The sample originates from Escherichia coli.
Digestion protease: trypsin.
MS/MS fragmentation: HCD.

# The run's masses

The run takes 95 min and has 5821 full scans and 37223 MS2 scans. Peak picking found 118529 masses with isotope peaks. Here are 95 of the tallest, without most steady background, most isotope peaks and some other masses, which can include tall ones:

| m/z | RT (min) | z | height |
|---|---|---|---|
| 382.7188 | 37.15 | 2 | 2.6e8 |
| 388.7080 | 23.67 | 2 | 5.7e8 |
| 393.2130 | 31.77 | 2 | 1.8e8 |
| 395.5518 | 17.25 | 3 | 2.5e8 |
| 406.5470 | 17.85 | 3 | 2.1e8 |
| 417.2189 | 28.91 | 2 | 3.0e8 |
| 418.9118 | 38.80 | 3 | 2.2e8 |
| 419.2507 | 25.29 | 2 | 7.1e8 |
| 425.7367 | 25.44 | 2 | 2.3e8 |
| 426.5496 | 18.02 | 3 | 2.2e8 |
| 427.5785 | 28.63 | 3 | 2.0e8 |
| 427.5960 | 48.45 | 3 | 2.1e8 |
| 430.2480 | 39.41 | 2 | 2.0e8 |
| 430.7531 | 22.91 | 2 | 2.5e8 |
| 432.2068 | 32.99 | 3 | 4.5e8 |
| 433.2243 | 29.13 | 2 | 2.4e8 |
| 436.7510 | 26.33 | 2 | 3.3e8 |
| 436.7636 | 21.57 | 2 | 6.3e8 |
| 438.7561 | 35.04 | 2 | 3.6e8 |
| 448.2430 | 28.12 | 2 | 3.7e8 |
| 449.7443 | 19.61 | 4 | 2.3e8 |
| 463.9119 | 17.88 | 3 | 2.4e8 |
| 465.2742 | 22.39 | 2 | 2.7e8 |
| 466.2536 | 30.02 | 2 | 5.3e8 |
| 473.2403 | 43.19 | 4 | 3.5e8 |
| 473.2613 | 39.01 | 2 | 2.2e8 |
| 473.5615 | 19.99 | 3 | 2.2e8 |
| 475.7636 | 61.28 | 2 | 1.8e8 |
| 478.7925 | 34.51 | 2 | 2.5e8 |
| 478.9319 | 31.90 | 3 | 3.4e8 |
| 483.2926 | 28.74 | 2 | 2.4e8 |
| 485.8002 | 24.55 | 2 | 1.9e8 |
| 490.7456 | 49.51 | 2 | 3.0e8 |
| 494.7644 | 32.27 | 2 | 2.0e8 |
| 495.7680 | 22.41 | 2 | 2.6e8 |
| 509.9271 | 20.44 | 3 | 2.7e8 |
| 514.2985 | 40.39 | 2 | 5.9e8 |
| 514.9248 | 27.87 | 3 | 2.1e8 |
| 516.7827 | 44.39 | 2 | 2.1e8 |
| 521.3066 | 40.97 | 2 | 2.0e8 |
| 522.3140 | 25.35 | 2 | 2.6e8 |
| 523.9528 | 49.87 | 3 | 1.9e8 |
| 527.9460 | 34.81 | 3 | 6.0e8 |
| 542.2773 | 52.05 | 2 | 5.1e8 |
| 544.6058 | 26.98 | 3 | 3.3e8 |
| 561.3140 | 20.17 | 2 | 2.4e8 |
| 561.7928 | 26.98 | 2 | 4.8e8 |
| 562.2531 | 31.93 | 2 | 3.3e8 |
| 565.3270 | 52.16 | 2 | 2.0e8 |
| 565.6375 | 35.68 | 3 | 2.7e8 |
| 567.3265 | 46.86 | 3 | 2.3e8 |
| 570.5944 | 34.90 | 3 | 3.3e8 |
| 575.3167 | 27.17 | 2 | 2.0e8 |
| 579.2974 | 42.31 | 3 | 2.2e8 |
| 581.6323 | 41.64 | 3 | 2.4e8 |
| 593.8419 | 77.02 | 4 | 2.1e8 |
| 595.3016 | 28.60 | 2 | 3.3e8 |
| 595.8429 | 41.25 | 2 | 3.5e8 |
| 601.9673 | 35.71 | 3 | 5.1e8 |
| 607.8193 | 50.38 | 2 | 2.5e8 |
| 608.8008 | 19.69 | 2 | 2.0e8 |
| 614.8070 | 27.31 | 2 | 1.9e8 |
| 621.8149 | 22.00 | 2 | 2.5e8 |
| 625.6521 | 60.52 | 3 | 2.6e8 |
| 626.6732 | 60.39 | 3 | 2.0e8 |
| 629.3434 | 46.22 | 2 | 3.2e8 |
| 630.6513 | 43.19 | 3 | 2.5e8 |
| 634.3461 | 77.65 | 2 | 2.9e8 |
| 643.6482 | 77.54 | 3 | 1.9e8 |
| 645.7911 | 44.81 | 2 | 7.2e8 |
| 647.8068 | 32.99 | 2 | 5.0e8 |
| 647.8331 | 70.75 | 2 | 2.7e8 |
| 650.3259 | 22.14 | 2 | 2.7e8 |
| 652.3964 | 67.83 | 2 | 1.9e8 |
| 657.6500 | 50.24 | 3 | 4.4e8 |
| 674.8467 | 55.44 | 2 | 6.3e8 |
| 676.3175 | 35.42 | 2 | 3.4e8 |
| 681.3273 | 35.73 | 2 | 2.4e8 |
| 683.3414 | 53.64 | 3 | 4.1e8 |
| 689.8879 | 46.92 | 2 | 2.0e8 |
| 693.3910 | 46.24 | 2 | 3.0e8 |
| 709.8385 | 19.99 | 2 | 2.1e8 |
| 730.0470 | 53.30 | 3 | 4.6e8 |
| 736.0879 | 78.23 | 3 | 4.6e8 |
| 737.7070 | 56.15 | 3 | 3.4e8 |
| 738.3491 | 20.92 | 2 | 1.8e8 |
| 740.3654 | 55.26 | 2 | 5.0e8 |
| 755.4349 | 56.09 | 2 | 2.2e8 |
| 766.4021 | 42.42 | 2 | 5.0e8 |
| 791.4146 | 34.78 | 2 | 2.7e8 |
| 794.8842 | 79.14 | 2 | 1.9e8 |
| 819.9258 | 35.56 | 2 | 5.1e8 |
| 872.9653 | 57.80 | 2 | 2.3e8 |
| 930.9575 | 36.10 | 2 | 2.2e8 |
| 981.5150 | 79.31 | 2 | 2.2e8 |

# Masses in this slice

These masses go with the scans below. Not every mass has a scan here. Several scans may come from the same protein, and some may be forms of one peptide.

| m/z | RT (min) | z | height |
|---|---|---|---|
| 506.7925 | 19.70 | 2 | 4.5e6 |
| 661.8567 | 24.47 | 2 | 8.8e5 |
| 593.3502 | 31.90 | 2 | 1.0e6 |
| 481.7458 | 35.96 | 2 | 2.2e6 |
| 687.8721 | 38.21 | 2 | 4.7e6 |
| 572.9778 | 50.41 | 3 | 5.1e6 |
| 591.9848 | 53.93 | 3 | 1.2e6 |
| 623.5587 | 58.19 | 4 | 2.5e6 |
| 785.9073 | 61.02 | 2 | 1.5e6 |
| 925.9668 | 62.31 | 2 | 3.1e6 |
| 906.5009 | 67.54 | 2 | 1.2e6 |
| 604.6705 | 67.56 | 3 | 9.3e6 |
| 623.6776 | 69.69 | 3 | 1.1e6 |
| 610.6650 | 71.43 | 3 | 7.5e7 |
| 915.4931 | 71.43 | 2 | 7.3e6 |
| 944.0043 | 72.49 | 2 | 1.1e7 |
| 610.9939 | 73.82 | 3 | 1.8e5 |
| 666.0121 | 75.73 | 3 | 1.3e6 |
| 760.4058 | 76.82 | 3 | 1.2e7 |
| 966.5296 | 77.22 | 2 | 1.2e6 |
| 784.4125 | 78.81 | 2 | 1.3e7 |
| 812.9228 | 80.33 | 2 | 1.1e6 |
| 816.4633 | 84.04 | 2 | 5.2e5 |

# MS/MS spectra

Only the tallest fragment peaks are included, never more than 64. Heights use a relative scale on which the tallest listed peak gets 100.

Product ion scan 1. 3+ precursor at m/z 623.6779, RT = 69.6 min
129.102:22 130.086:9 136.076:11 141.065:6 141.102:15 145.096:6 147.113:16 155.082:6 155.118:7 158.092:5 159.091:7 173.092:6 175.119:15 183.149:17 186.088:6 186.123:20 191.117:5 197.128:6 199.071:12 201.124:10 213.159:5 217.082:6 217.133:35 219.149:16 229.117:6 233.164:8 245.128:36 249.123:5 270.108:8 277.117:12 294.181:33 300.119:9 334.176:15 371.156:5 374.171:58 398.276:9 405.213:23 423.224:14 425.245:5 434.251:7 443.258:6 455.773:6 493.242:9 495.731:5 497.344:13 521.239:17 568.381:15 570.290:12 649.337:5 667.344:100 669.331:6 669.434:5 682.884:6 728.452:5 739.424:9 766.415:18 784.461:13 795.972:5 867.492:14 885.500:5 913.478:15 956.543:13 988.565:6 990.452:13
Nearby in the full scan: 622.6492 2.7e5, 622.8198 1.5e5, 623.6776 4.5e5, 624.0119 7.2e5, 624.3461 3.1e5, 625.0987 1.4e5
What each peak is: 129.102 [y1-H2O] | 130.086 [y1-NH3] | 141.102 [b2-H2O++] | 145.096 [AT-CO internal] | 147.113 [y1] | 155.082 [AT-H2O internal] | 173.092 [AT internal] | 186.123 [b1] | 197.128 [VP internal] | 199.071 [TD-H2O internal] | 213.159 [LV internal] | 217.082 [TD internal] | 217.133 [PF-CO internal] | 245.128 [PF internal] | 249.123 [FE-CO internal] | 277.117 [FE internal] | 294.181 [y2] | 334.176 [y5++] | 374.171 [PFE internal] | 398.276 [b3] | 405.213 [y3-H2O] | 423.224 [y3] | 434.251 [b8-H2O++] | 443.258 [b8++] | 497.344 [b4] | 521.239 [PFEF internal] | 568.381 [b5] | 570.290 [y4] | 649.337 [y5-H2O] | 667.344 [y5] | 669.434 [b6] | 766.415 [y6] | 784.461 [b7] | 867.492 [b8-H2O] | 885.500 [b8] | 913.478 [y7] | 956.543 [b9]
Top hit: [Carbamidomethyl]-KLVVATDTAFVPFEFK
ID confidence: 70%
Competing matches: K[Carbamidomethyl]LVVATDTAFVPFEFK - 20%
These differ only in where the modification sits.
Source protein: Glutamine-binding periplasmic protein (glnH, P0AEQ5)

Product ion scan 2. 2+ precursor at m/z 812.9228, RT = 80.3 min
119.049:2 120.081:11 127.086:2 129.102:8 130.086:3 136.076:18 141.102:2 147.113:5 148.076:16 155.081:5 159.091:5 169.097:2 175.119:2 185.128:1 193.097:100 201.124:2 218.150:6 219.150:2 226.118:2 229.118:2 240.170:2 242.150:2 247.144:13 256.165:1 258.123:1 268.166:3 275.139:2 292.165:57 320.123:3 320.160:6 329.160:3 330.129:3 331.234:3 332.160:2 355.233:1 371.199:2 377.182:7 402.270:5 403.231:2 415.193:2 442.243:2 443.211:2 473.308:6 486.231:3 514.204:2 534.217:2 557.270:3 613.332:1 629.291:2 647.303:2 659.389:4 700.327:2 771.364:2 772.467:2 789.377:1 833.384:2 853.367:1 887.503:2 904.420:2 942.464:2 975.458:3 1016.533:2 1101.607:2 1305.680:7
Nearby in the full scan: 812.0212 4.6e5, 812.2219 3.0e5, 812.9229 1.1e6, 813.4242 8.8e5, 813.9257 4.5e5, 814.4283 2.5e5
What each peak is: 120.081 [imm. F] | 129.102 [y1-H2O] | 130.086 [y1-NH3] | 136.076 [imm. Y] | 147.113 [y1] | 159.091 [imm. W] | 185.128 [AI internal] | 193.097 [a1] | 201.124 [y2-NH3] | 218.150 [y2] | 229.118 [DL internal] | 256.165 [AAI internal] | 258.123 [WA internal] | 292.165 [a2] | 320.123 [GFD internal] | 320.160 [b2] | 329.160 [WAA internal] | 330.129 [DVD internal] | 331.234 [y3] | 377.182 [b3] | 402.270 [y4] | 442.243 [LWAA internal] | 443.211 [DVDL internal] | 473.308 [y5] | 486.231 [DLWA internal] | 659.389 [y6] | 772.467 [y7] | 853.367 [b7] | 887.503 [y8] | 1305.680 [y12]
Top hit: [Carbamidomethyl]-YVGFDVDLWAAIAK
ID confidence: 75%
Source protein: Glutamine-binding periplasmic protein (glnH, P0AEQ5), if the peptide is right

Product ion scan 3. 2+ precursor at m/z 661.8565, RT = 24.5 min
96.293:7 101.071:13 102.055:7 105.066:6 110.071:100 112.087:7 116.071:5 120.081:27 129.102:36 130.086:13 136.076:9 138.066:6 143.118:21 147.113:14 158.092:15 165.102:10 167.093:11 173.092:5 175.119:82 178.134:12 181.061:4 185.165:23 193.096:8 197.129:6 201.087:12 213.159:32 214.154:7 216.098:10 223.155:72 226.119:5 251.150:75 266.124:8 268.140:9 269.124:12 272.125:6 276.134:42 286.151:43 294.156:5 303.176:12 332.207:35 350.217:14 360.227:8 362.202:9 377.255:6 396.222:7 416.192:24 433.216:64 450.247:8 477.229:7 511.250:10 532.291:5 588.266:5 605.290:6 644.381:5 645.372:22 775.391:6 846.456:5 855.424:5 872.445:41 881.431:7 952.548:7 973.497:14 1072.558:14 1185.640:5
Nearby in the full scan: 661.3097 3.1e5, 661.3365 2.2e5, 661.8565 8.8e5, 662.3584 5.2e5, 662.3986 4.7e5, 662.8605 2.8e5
What each peak is: 101.071 [imm. Q] | 110.071 [imm. H] | 129.102 [y1-H2O] | 130.086 [y1-NH3] | 147.113 [y1] | 223.155 [a2] | 251.150 [b2] | 303.176 [b6++] | 332.207 [b3-H2O] | 350.217 [b3] | 362.202 [y3] | 396.222 [PGIQ internal] | 477.229 [y4] | 511.250 [PGIQD internal] | 588.266 [y5-NH3] | 605.290 [y5] | 775.391 [y7] | 855.424 [y8-NH3] | 872.445 [y8] | 973.497 [y9] | 1072.558 [y10] | 1185.640 [y11]
Top hit: HLVTPGIQDSQK
ID confidence: 99%
Source protein: Multidrug resistance protein MdtA (mdtA, Q8X7J5)

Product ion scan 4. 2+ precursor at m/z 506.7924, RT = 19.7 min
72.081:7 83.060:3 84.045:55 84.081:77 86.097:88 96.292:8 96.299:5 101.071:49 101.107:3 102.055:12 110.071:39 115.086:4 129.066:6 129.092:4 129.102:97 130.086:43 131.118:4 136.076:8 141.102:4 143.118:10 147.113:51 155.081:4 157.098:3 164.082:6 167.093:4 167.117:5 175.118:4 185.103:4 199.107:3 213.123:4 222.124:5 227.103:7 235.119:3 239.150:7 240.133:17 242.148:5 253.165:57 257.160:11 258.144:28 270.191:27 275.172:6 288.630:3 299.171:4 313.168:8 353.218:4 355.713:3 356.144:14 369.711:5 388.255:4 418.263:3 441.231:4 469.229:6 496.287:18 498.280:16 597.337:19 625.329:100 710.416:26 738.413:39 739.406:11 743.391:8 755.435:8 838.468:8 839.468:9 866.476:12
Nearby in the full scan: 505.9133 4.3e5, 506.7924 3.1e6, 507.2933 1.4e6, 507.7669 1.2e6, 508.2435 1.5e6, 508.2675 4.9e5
What each peak is: 84.045 [imm. E-H2O] | 84.081 [imm. K-NH3] | 86.097 [imm. L/I] | 101.071 [imm. Q] | 101.107 [imm. K] | 102.055 [imm. E] | 129.102 [y1-H2O] | 130.086 [y1-NH3] | 147.113 [y1] | 199.107 [PE-CO internal] | 227.103 [PE internal] | 240.133 [b4-NH3++] | 242.148 [LQ internal] | 253.165 [b2-NH3] | 257.160 [y2-H2O] | 258.144 [y2-NH3] | 270.191 [b2] | 275.172 [y2] | 313.168 [b5++] | 356.144 [PEE internal] | 369.711 [b6++] | 388.255 [y3] | 469.229 [PEEL internal] | 496.287 [b4] | 498.280 [prec-NH3++] | 597.337 [a5] | 625.329 [b5] | 710.416 [a6] | 738.413 [b6] | 743.391 [y6] | 866.476 [b7]
Top hit: LRPEELQK
ID confidence: 99%
Source protein: DNA topoisomerase 4 subunit A (parC, P0AFI3)

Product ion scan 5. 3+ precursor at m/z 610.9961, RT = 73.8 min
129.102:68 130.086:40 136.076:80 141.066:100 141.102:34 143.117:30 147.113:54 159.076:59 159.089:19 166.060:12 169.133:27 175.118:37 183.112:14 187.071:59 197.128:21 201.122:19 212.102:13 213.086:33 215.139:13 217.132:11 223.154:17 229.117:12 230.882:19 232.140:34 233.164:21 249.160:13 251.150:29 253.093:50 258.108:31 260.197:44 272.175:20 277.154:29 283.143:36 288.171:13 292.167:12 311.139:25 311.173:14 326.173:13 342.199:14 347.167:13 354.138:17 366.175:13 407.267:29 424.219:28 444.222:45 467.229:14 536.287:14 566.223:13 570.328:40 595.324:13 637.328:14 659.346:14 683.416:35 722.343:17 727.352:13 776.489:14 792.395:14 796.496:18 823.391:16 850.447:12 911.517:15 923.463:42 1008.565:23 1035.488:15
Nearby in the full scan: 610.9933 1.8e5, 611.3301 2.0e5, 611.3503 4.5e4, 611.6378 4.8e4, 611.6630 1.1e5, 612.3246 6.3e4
What each peak is: 129.102 [y1-H2O] | 130.086 [y1-NH3] | 136.076 [imm. Y] | 147.113 [y1] | 159.076 [a2] | 187.071 [b2] | 258.108 [b3] | 260.197 [y2] | 277.154 [y4-NH3++] | 326.173 [PN[Deamidated]I internal] | 342.199 [N[Deamidated]IL internal] | 354.138 [HDT internal] | 366.175 [LHD internal] | 407.267 [y3] | 424.219 [LYF internal] | 570.328 [y4] | 683.416 [y5] | 722.343 [b7] | 796.496 [y6] | 823.391 [b8] | 911.517 [y7] | 1008.565 [y8] | 1035.488 [b10]
Top hit: ADAVLHDTPN[Deamidated]ILYFIK
ID confidence: 85%
Source protein: Glutamine-binding periplasmic protein (glnH, P0AEQ5)

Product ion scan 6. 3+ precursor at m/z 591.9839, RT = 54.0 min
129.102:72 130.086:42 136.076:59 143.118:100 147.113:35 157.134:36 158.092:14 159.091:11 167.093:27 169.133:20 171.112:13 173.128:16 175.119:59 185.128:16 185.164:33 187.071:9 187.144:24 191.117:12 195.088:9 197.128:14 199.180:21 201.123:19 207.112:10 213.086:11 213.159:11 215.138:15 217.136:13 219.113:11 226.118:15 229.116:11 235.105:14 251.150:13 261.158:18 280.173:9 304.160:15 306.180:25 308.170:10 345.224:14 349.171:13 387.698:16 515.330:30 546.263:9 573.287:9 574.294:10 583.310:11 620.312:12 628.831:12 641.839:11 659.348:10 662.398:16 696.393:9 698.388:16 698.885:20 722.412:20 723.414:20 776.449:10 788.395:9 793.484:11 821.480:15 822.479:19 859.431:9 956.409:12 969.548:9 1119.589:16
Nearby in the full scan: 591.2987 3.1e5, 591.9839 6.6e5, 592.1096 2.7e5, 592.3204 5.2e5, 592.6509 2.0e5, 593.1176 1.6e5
What each peak is: 136.076 [imm. Y] | 143.118 [a1] | 158.092 [y1-NH3] | 171.112 [b1] | 175.119 [y1] | 306.180 [a2] | 308.170 [IHG internal] | 345.224 [y3] | 515.330 [y5] | 620.312 [y12-NH3++] | 628.831 [y12++] | 662.398 [y6] | 1119.589 [y11]
Top hit: [Carbamidomethyl]-LYAIHGTNANFGIGLR
ID confidence: 90%
Source protein: Probable L,D-transpeptidase YbiS (ybiS, P0AAY0) (or a close relative)

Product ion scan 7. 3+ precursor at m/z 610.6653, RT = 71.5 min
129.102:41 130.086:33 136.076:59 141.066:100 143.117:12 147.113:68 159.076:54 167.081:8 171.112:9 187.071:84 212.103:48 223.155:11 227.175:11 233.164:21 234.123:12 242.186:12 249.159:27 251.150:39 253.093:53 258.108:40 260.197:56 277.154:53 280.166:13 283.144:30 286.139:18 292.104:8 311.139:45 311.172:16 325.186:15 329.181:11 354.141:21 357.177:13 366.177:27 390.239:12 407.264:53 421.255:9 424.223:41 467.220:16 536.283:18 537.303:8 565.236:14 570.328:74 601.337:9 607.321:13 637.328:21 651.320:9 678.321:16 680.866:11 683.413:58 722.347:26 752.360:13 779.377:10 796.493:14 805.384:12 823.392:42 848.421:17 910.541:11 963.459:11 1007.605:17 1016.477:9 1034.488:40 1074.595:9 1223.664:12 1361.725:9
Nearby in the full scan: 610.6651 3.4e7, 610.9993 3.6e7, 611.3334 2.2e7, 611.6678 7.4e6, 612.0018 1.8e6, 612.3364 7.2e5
Against scan 5, this peptide measures about 0.99 Da lighter. Recurring here: that scan's b7, b8, y1, y2, y3, y4, y5 and y6. Moved by the same mass: that scan's b10 to 1034.488, y7 to 910.541.
What each peak is: 129.102 [y1-H2O] | 130.086 [y1-NH3] | 136.076 [imm. Y] | 143.117 [AV-CO internal] | 147.113 [y1] | 159.076 [a2] | 171.112 [AV internal] | 187.071 [b2] | 212.103 [PN internal] | 223.155 [LH-CO internal] | 227.175 [IL internal] | 242.186 [y2-H2O] | 251.150 [LH internal] | 253.093 [HD internal] | 258.108 [b3] | 260.197 [y2] | 277.154 [y4-NH3++] | 283.144 [YF-CO internal] | 286.139 [DAV internal] | 311.139 [YF internal] | 325.186 [PNI internal] | 329.181 [a4] | 354.141 [HDT internal] | 357.177 [b4] | 366.177 [LHD internal] | 390.239 [y3-NH3] | 407.264 [y3] | 421.255 [AVLH internal] | 424.223 [LYF internal] | 537.303 [ILYF internal] | 570.328 [y4] | 601.337 [PNILY internal] | 607.321 [b6] | 680.866 [y11++] | 683.413 [y5] | 722.347 [b7] | 796.493 [y6] | 805.384 [b8-H2O] | 823.392 [b8] | 910.541 [y7] | 1016.477 [b10-H2O] | 1034.488 [b10] | 1223.664 [y10]
Top hit: ADAVLHDTPNILYFIK
ID confidence: 99%
Source protein: Glutamine-binding periplasmic protein (glnH, P0AEQ5)

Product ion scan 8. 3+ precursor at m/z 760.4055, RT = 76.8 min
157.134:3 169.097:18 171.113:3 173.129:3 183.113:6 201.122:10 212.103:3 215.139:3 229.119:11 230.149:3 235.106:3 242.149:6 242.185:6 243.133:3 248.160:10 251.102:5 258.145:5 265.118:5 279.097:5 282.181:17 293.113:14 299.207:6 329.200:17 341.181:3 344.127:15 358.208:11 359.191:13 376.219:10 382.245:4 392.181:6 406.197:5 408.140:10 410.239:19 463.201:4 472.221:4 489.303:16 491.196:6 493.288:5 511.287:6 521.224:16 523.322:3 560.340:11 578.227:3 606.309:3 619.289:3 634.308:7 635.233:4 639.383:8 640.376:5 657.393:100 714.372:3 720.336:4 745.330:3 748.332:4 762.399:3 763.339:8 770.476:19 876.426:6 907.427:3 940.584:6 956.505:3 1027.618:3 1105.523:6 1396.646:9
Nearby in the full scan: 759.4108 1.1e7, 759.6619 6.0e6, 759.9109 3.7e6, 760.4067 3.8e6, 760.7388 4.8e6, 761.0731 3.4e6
What each peak is: 169.097 [PA internal] | 171.113 [GI internal] | 201.122 [a2] | 215.139 [EL-CO internal] | 229.119 [b2] | 230.149 [y2-H2O] | 235.106 [FS internal] | 242.149 [LQ internal] | 242.185 [LK internal] | 243.133 [EL internal] | 248.160 [y2] | 251.102 [DY-CO internal] | 258.145 [SGI internal] | 265.118 [YE-CO internal] | 279.097 [DY internal] | 282.181 [IPA internal] | 293.113 [YE internal] | 329.200 [y6++] | 344.127 [PMD internal] | 358.208 [y3-H2O] | 359.191 [y3-NH3] | 376.219 [y3] | 392.181 [b3] | 406.197 [YEL internal] | 408.140 [DYE internal] | 410.239 [PALQ internal] | 472.221 [KPMD internal] | 489.303 [y4] | 491.196 [PMDF internal] | 511.287 [PALQT internal] | 521.224 [b4] | 560.340 [y5] | 578.227 [PMDFS internal] | 606.309 [a5] | 634.308 [b5] | 639.383 [y6-H2O] | 657.393 [y6] | 762.399 [b6] | 770.476 [y7] | 940.584 [y9] | 1027.618 [y10] | 1105.523 [b9] | 1396.646 [b12]
Top hit: LDYELKPMDFSGIIPALQTK
ID confidence: 99%
Source protein: Glutamine-binding periplasmic protein (glnH, P0AEQ5)

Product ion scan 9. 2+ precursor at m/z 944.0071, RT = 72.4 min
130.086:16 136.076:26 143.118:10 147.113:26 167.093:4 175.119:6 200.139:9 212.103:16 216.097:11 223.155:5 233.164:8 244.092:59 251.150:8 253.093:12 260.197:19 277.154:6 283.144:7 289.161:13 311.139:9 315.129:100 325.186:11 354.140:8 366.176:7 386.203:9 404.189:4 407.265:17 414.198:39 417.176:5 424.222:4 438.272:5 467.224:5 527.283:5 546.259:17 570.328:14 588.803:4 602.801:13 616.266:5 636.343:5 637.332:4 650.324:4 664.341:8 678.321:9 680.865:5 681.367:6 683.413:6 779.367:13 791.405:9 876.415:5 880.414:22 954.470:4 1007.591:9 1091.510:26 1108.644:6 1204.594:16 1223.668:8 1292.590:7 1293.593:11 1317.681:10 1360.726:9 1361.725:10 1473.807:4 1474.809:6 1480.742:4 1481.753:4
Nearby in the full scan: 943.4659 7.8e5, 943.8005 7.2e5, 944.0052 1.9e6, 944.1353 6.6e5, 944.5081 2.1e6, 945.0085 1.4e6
Compared with scan 7, this peptide measures about 57.03 Da heavier. Recurring here: scan 7's y1, y2, y3, y4, y5, y10 and y11++. Shifted by that mass: that scan's b2 to 244.092, b3 to 315.129, b4 to 414.198, b6 to 664.341, b7 to 779.367.
What each peak is: 130.086 [y1-NH3] | 136.076 [imm. Y] | 147.113 [y1] | 212.103 [PN internal] | 216.097 [a2] | 223.155 [LH-CO internal] | 244.092 [b2] | 251.150 [LH internal] | 253.093 [HD internal] | 260.197 [y2] | 277.154 [LY internal] | 283.144 [YF-CO internal] | 311.139 [YF internal] | 315.129 [b3] | 325.186 [PNI internal] | 354.140 [HDT internal] | 366.176 [LHD internal] | 386.203 [a4] | 407.265 [y3] | 414.198 [b4] | 424.222 [LYF internal] | 438.272 [PNIL internal] | 467.224 [LHDT internal] | 527.283 [b5] | 546.259 [b10++] | 570.328 [y4] | 602.801 [b11++] | 636.343 [a6] | 664.341 [b6] | 680.865 [y11++] | 681.367 [y11++ isotope] | 683.413 [y5] | 779.367 [b7] | 880.414 [b8] | 1007.591 [y8] | 1091.510 [b10] | 1108.644 [y9] | 1204.594 [b11] | 1223.668 [y10] | 1317.681 [b12] | 1360.726 [y11] | 1361.725 [y11 isotope] | 1473.807 [y12] | 1474.809 [y12 isotope] | 1480.742 [b13] | 1481.753 [b13 isotope]
Top hit: [Carbamidomethyl]-ADAVLHDTPNILYFIK
ID confidence: 70%
Source protein: Glutamine-binding periplasmic protein (glnH, P0AEQ5), if the peptide is right

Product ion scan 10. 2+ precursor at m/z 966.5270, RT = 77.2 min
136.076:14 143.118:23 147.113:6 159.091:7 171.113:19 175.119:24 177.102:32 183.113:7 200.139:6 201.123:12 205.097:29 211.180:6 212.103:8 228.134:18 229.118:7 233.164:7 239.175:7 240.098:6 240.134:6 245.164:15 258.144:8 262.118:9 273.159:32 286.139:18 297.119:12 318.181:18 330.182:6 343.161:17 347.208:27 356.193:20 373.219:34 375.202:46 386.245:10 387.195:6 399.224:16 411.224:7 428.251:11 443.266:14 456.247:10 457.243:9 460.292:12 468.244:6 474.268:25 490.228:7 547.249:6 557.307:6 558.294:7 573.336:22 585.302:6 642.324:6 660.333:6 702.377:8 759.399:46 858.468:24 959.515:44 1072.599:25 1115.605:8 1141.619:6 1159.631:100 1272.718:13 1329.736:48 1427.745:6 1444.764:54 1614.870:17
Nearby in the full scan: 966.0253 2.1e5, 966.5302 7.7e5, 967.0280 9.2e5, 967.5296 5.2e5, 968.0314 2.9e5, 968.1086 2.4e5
What each peak is: 143.118 [IG-CO internal] | 171.113 [IG internal] | 175.119 [y1] | 177.102 [a2] | 183.113 [IS-H2O internal] | 201.123 [IS internal] | 205.097 [b2] | 229.118 [ID internal] | 240.134 [GIS-H2O internal] | 258.144 [GIS internal] | 286.139 [GID internal] | 318.181 [b3] | 343.161 [GIDG internal] | 347.208 [a4] | 356.193 [y3-NH3] | 373.219 [y3] | 375.202 [b4] | 399.224 [IGID internal] | 457.243 [y4-NH3] | 474.268 [y4] | 573.336 [y5] | 585.302 [b6-H2O] | 642.324 [b7-H2O] | 660.333 [b7] | 702.377 [y6] | 759.399 [y7] | 858.468 [y8] | 959.515 [y9] | 1072.599 [y10] | 1141.619 [y11-H2O] | 1159.631 [y11] | 1272.718 [y12] | 1329.736 [y13] | 1427.745 [y14-NH3] | 1444.764 [y14] | 1614.870 [y16]
Top hit: GFIGIDGISLTVGEVTPTR
ID confidence: 99%
Source protein: Riboflavin synthase (ribC, P0AFU8)

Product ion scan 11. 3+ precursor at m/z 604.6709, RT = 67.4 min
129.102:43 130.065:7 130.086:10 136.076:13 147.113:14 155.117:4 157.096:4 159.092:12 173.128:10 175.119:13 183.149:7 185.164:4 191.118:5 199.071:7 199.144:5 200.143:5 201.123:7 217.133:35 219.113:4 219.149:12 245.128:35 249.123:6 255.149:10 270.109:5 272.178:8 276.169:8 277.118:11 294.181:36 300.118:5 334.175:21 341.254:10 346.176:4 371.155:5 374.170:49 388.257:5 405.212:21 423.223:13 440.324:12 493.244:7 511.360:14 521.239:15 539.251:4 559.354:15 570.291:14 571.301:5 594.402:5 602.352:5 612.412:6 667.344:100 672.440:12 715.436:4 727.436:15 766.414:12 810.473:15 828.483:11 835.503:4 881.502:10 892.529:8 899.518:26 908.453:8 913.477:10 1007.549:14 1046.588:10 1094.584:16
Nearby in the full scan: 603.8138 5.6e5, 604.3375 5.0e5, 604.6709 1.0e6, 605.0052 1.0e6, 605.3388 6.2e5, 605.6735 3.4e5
What each peak is: 129.102 [y1-H2O] | 130.086 [y1-NH3] | 147.113 [y1] | 191.118 [AF-CO internal] | 199.144 [VV internal] | 217.133 [PF-CO internal] | 219.113 [AF internal] | 245.128 [PF internal] | 249.123 [FE-CO internal] | 276.169 [y2-H2O] | 277.118 [FE internal] | 294.181 [y2] | 334.175 [y5++] | 341.254 [b3] | 374.170 [PFE internal] | 405.212 [y3-H2O] | 423.223 [y3] | 440.324 [b4] | 511.360 [b5] | 521.239 [PFEF internal] | 570.291 [y4] | 594.402 [b6-H2O] | 612.412 [b6] | 667.344 [y5] | 727.436 [b7] | 766.414 [y6] | 810.473 [b8-H2O] | 828.483 [b8] | 881.502 [b9-H2O] | 899.518 [b9] | 913.477 [y7] | 1046.588 [b10]
Top hit: KLVVATDTAFVPFEFK
ID confidence: 99%
Source protein: Glutamine-binding periplasmic protein (glnH, P0AEQ5)

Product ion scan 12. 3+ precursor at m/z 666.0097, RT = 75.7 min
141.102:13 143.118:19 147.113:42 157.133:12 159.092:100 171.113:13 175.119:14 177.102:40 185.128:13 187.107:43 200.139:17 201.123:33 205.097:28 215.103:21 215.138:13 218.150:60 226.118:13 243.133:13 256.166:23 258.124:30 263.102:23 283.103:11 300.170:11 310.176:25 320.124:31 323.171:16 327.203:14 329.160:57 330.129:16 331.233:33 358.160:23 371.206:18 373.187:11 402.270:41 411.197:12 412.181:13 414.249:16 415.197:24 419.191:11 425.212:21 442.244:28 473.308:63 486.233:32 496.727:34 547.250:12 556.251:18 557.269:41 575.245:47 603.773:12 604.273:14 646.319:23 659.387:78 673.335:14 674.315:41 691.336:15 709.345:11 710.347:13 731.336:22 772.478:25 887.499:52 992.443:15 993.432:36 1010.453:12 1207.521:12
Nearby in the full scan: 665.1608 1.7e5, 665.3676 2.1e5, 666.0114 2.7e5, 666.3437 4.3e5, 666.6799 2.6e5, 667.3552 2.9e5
What each peak is: 147.113 [y1] | 157.133 [AI-CO internal] | 159.092 [imm. W] | 177.102 [GF-CO internal] | 185.128 [AI internal] | 187.107 [DV-CO internal] | 200.139 [y2-H2O] | 201.123 [y2-NH3] | 205.097 [GF internal] | 215.103 [DV internal] | 218.150 [y2] | 256.166 [AAI internal] | 258.124 [WA internal] | 263.102 [FD internal] | 283.103 [b3-H2O] | 300.170 [LW internal] | 320.124 [GFD internal] | 327.203 [AAIA internal] | 329.160 [WAA internal] | 330.129 [DVD internal] | 331.233 [y3] | 371.206 [LWA internal] | 402.270 [y4] | 411.197 [b4-H2O] | 412.181 [b4-NH3] | 415.197 [DLW internal] | 419.191 [VGFD internal] | 442.244 [LWAA internal] | 473.308 [y5] | 486.233 [DLWA internal] | 496.727 [b9-H2O++] | 575.245 [b5-NH3] | 603.773 [b11-H2O++] | 604.273 [b11-NH3++] | 659.387 [y6] | 673.335 [b6-H2O] | 674.315 [b6-NH3] | 691.336 [b6] | 731.336 [b7-NH3] | 772.478 [y7] | 887.499 [y8] | 992.443 [b9-H2O] | 993.432 [b9-NH3] | 1010.453 [b9] | 1207.521 [b11-NH3]
Top hit: QGDKYVGFDVDLWAAIAK
ID confidence: 99%
Source protein: Glutamine-binding periplasmic protein (glnH, P0AEQ5)

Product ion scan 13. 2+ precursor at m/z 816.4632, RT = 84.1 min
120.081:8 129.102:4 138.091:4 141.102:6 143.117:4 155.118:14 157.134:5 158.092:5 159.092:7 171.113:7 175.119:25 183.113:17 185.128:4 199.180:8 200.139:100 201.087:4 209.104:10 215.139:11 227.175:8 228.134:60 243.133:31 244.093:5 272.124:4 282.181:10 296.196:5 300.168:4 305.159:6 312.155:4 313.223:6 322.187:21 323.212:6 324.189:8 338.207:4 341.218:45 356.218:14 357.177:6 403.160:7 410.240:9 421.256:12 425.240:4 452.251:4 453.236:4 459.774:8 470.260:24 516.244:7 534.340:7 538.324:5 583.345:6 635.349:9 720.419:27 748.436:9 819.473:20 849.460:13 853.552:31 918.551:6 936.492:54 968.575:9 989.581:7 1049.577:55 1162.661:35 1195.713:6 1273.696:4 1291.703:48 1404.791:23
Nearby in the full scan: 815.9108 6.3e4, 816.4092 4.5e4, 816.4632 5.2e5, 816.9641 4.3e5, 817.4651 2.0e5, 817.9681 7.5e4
What each peak is: 120.081 [imm. F] | 158.092 [y1-NH3] | 159.092 [imm. W] | 175.119 [y1] | 199.180 [LL-CO internal] | 200.139 [a2] | 215.139 [LE-CO internal] | 227.175 [LL internal] | 228.134 [b2] | 243.133 [LE internal] | 300.168 [WL internal] | 305.159 [y2-NH3] | 313.223 [a3] | 322.187 [y2] | 324.189 [b3-NH3] | 338.207 [LLE-H2O internal] | 341.218 [b3] | 356.218 [LLE internal] | 403.160 [SEW internal] | 421.256 [y3] | 452.251 [b4-H2O] | 453.236 [b4-NH3] | 470.260 [b4] | 516.244 [LSEW internal] | 534.340 [y4] | 583.345 [b5] | 720.419 [y5] | 849.460 [y6] | 936.492 [y7] | 1049.577 [y8] | 1162.661 [y9] | 1273.696 [y10-H2O] | 1291.703 [y10] | 1404.791 [y11]
Top hit: NLLEILSEWLVFR
ID confidence: 99%
Source protein: DNA topoisomerase 4 subunit A (parC, P0AFI3)

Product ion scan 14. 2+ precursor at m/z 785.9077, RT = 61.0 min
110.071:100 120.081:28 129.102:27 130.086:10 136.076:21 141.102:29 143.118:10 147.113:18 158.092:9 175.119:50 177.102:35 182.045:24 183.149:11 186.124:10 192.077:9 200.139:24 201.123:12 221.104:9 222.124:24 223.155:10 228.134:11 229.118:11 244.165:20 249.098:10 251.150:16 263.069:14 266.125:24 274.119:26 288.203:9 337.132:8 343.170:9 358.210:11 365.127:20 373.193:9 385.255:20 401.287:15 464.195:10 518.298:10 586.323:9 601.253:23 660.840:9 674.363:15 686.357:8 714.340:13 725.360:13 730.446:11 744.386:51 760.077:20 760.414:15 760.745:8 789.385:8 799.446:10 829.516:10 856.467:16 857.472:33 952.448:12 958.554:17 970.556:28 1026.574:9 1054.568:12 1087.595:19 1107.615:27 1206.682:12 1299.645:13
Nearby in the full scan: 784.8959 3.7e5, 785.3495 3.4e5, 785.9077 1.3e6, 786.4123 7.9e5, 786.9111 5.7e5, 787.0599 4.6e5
What each peak is: 110.071 [imm. H] | 120.081 [imm. F] | 158.092 [y1-NH3] | 175.119 [y1] | 177.102 [a1] | 223.155 [HL-CO internal] | 251.150 [HL internal] | 337.132 [a2] | 365.127 [b2] | 464.195 [b3] | 518.298 [y4] | 601.253 [b4] | 714.340 [b5] | 744.386 [y6] | 857.472 [y7] | 970.556 [y8] | 1107.615 [y9] | 1206.682 [y10]
Top hit: [Carbamidomethyl]-FC[Carbamidomethyl]VHLIPETLER
ID confidence: 85%
Source protein: Riboflavin synthase (ribC, P0AFU8)

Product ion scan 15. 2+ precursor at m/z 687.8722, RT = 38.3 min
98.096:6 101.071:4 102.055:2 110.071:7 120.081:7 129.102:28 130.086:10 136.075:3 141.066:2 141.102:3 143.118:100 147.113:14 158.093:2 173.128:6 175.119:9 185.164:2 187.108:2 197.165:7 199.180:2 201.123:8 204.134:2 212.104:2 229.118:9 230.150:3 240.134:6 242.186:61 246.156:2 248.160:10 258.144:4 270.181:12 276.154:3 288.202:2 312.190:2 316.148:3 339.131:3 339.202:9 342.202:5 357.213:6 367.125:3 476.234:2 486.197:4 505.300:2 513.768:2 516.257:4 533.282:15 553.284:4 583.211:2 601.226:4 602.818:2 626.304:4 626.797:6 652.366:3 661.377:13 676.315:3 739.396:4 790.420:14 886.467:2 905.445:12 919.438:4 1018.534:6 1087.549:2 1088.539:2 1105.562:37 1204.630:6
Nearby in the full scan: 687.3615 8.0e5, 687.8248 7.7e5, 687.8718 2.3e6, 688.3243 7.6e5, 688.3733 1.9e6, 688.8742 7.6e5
What each peak is: 102.055 [imm. E] | 120.081 [imm. F] | 143.118 [a1] | 158.093 [y1-NH3] | 173.128 [SI-CO internal] | 175.119 [y1] | 187.108 [VS internal] | 201.123 [SI internal] | 212.104 [PN internal] | 229.118 [ID internal] | 230.150 [EK-CO internal] | 240.134 [EK-H2O internal] | 242.186 [a2] | 258.144 [EK internal] | 270.181 [b2] | 316.148 [SID internal] | 339.202 [b3-H2O] | 357.213 [b3] | 516.257 [y4-NH3] | 533.282 [y4] | 553.284 [y9++] | 602.818 [y10++] | 661.377 [y5] | 790.420 [y6] | 905.445 [y7] | 1018.534 [y8] | 1087.549 [y9-H2O] | 1088.539 [y9-NH3] | 1105.562 [y9] | 1204.630 [y10]
Top hit: [Carbamidomethyl]-LVSIDEKPNFR
ID confidence: 70%
Source protein: Riboflavin synthase (ribC, P0AFU8), if the peptide is right

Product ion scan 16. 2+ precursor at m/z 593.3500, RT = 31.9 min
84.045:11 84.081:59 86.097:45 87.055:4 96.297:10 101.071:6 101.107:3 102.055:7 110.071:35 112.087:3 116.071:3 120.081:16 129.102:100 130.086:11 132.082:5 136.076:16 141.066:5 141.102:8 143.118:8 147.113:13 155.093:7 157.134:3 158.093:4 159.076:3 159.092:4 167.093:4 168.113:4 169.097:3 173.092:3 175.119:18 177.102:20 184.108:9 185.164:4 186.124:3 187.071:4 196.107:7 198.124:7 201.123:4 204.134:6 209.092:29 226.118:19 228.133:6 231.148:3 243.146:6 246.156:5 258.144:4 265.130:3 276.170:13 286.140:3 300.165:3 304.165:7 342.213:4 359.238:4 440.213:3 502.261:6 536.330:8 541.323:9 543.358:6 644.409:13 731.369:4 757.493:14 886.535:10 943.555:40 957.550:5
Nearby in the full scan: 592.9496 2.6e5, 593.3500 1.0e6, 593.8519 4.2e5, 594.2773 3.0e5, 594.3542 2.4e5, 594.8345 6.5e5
What each peak is: 84.045 [imm. E-H2O] | 84.081 [imm. K-NH3] | 86.097 [imm. L/I] | 87.055 [a1] | 101.107 [imm. K] | 102.055 [imm. E] | 112.087 [imm. R-NH3] | 158.093 [y1-NH3] | 175.119 [y1] | 226.118 [b2-NH3] | 243.146 [b2] | 246.156 [y2] | 300.165 [b3] | 342.213 [y3-NH3] | 359.238 [y3] | 536.330 [y10++] | 543.358 [y5] | 644.409 [y6] | 757.493 [y7] | 886.535 [y8] | 943.555 [y9]
Top hit: NKGELTAIIAR
ID confidence: 99%
Source protein: N-succinylglutamate 5-semialdehyde dehydrogenase (astD, Q7ADE6)

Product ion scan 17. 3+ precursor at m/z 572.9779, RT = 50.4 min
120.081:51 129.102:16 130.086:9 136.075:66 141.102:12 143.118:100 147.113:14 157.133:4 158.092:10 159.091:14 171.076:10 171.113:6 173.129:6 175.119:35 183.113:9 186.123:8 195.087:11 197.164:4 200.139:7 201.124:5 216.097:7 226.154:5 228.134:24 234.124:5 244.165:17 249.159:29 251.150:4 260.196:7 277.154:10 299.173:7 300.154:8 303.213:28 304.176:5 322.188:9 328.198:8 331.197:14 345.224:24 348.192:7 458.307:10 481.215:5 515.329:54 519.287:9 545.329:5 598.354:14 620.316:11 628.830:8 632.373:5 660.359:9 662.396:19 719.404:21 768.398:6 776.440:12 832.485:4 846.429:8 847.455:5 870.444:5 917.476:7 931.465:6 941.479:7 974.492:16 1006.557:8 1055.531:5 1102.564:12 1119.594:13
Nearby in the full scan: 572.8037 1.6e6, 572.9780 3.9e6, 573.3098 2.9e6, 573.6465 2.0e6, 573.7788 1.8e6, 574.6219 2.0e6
Relative to scan 6, this peptide measures about 57.02 Da lighter. Recurring here: that scan's y1, y3, y5, y6, y11 and y12++.
What each peak is: 120.081 [imm. F] | 136.075 [imm. Y] | 143.118 [GI-CO internal] | 158.092 [y1-NH3] | 171.113 [GI internal] | 175.119 [y1] | 195.087 [HG internal] | 216.097 [TN internal] | 228.134 [GIG internal] | 249.159 [a2] | 251.150 [IH internal] | 277.154 [b2] | 322.188 [AIH internal] | 328.198 [y3-NH3] | 345.224 [y3] | 348.192 [b3] | 458.307 [y4] | 515.329 [y5] | 620.316 [y12-NH3++] | 628.830 [y12++] | 662.396 [y6] | 776.440 [y7] | 870.444 [b8] | 941.479 [b9] | 1055.531 [b10] | 1102.564 [y11-NH3] | 1119.594 [y11]
Top hit: LYAIHGTNANFGIGLR
ID confidence: 99%
Source protein: Probable L,D-transpeptidase YbiS (ybiS, P0AAY0) (or a close relative)

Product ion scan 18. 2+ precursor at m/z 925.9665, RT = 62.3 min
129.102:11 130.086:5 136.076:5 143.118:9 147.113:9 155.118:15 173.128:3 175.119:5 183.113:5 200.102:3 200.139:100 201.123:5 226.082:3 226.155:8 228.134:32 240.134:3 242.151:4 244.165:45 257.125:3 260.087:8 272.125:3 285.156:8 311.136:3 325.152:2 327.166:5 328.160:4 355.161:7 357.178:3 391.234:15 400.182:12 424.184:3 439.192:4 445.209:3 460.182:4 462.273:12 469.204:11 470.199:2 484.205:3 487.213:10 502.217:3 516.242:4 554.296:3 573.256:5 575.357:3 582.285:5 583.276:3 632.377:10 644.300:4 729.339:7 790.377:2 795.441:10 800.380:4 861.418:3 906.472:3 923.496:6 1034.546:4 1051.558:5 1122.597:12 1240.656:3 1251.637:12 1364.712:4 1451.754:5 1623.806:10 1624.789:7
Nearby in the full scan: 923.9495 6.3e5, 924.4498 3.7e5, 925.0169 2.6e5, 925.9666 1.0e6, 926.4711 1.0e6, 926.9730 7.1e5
What each peak is: 129.102 [y1-H2O] | 130.086 [y1-NH3] | 136.076 [imm. Y] | 147.113 [y1] | 173.128 [SL-CO internal] | 183.113 [SL-H2O internal] | 200.102 [AQ internal] | 200.139 [a2] | 201.123 [SL internal] | 226.155 [y2-H2O] | 228.134 [b2] | 242.151 [GIA internal] | 244.165 [y2] | 257.125 [QQ internal] | 260.087 [GDS internal] | 272.125 [VGD internal] | 285.156 [b3] | 328.160 [AQQ internal] | 391.234 [y3] | 400.182 [b4] | 462.273 [y4] | 469.204 [b5-H2O] | 487.213 [b5] | 575.357 [y5] | 582.285 [b6-H2O] | 632.377 [y6] | 729.339 [b7] | 795.441 [y7] | 800.380 [b8] | 906.472 [y8-NH3] | 923.496 [y8] | 1051.558 [y9] | 1122.597 [y10] | 1251.637 [y11] | 1364.712 [y12] | 1451.754 [y13] | 1623.806 [y15]
Top hit: [Carbamidomethyl]-AVGDSLEAQQYGIAFPK
ID confidence: 70%
Source protein: Glutamine-binding periplasmic protein (glnH, P0AEQ5), if the peptide is right

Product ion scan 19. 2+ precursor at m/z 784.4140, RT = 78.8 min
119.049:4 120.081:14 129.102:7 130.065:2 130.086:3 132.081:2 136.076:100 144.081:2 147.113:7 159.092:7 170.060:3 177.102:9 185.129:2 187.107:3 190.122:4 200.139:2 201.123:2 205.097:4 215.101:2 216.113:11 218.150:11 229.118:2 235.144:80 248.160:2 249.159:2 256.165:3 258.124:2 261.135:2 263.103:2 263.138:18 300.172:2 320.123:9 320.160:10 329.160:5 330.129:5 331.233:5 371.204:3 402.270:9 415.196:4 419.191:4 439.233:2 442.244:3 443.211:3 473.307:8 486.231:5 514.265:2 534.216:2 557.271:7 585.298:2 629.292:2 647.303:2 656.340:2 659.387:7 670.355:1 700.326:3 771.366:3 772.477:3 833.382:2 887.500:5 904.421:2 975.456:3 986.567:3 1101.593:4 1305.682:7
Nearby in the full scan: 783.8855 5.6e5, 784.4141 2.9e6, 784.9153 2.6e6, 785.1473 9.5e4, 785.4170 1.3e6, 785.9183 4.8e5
Relative to scan 12, this peptide measures about 428.19 Da lighter. Shared peaks include scan 12's y1, y2, y3, y4, y5, y6, y7 and y8. Moved by the same mass: that scan's b6 to 263.138 (b2 here).
What each peak is: 120.081 [imm. F] | 129.102 [y1-H2O] | 130.086 [y1-NH3] | 136.076 [imm. Y] | 147.113 [y1] | 159.092 [imm. W] | 177.102 [GF-CO internal] | 185.129 [AI internal] | 187.107 [DV-CO internal] | 200.139 [y2-H2O] | 201.123 [y2-NH3] | 205.097 [GF internal] | 215.101 [DV internal] | 218.150 [y2] | 229.118 [DL internal] | 235.144 [a2] | 256.165 [AAI internal] | 258.124 [WA internal] | 263.103 [FD internal] | 263.138 [b2] | 300.172 [LW internal] | 320.123 [GFD internal] | 320.160 [b3] | 329.160 [WAA internal] | 330.129 [DVD internal] | 331.233 [y3] | 371.204 [LWA internal] | 402.270 [y4] | 415.196 [DLW internal] | 419.191 [VGFD internal] | 442.244 [LWAA internal] | 443.211 [DVDL internal] | 473.307 [y5] | 486.231 [DLWA internal] | 514.265 [VDLW internal] | 659.387 [y6] | 772.477 [y7] | 887.500 [y8] | 986.567 [y9] | 1101.593 [y10] | 1305.682 [y12]
Top hit: YVGFDVDLWAAIAK
ID confidence: 99%
Source protein: Glutamine-binding periplasmic protein (glnH, P0AEQ5)

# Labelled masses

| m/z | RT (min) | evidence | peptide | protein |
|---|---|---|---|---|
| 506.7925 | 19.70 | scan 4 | LRPEELQK | parC |
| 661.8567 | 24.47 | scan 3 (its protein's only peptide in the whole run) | HLVTPGIQDSQK | mdtA (rests on one peptide) |
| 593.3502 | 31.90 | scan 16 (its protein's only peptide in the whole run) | NKGELTAIIAR | astD (rests on one peptide) |
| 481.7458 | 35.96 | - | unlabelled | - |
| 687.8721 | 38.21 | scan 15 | [Carbamidomethyl]-LVSIDEKPNFR (uncertain) | ribC, if the peptide is right |
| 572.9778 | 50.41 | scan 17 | LYAIHGTNANFGIGLR | ybiS (or a close relative) |
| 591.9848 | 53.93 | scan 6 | [Carbamidomethyl]-LYAIHGTNANFGIGLR | ybiS (or a close relative) |
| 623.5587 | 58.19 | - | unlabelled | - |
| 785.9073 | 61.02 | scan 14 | [Carbamidomethyl]-FC[Carbamidomethyl]VHLIPETLER | ribC |
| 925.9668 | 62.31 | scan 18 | [Carbamidomethyl]-AVGDSLEAQQYGIAFPK (uncertain) | glnH, if the peptide is right |
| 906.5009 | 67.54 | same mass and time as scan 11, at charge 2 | KLVVATDTAFVPFEFK | glnH |
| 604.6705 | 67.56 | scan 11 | KLVVATDTAFVPFEFK | glnH |
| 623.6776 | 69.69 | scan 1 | [Carbamidomethyl]-KLVVATDTAFVPFEFK (site uncertain) | glnH |
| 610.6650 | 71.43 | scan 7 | ADAVLHDTPNILYFIK | glnH |
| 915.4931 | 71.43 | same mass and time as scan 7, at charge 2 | ADAVLHDTPNILYFIK | glnH |
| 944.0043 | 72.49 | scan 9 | [Carbamidomethyl]-ADAVLHDTPNILYFIK (uncertain) | glnH, if the peptide is right |
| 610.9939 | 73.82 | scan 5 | ADAVLHDTPN[Deamidated]ILYFIK | glnH |
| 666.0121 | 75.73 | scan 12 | QGDKYVGFDVDLWAAIAK | glnH |
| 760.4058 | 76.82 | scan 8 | LDYELKPMDFSGIIPALQTK | glnH |
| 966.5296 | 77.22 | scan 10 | GFIGIDGISLTVGEVTPTR | ribC |
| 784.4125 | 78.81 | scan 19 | YVGFDVDLWAAIAK | glnH |
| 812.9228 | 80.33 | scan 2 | [Carbamidomethyl]-YVGFDVDLWAAIAK (uncertain) | glnH, if the peptide is right |
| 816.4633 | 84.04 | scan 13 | NLLEILSEWLVFR | parC |

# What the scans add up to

- Scans 1, 5, 7, 8, 11, 12 and 19: 5 peptides of Glutamine-binding periplasmic protein (glnH, P0AEQ5). These scans cover residues 26-59, 63-82 and 173-188 of its 248 residues. Scans 2, 9 and 18 may belong here too.
- Scans 4 and 13: 2 peptides of DNA topoisomerase 4 subunit A (parC, P0AFI3). These scans cover residues 342-354 and 709-716 of its 752 residues.
- Scans 10 and 14: 2 peptides of Riboflavin synthase (ribC, P0AFU8). These scans cover residues 138-168 of its 213 residues. Scan 15 may belong here too.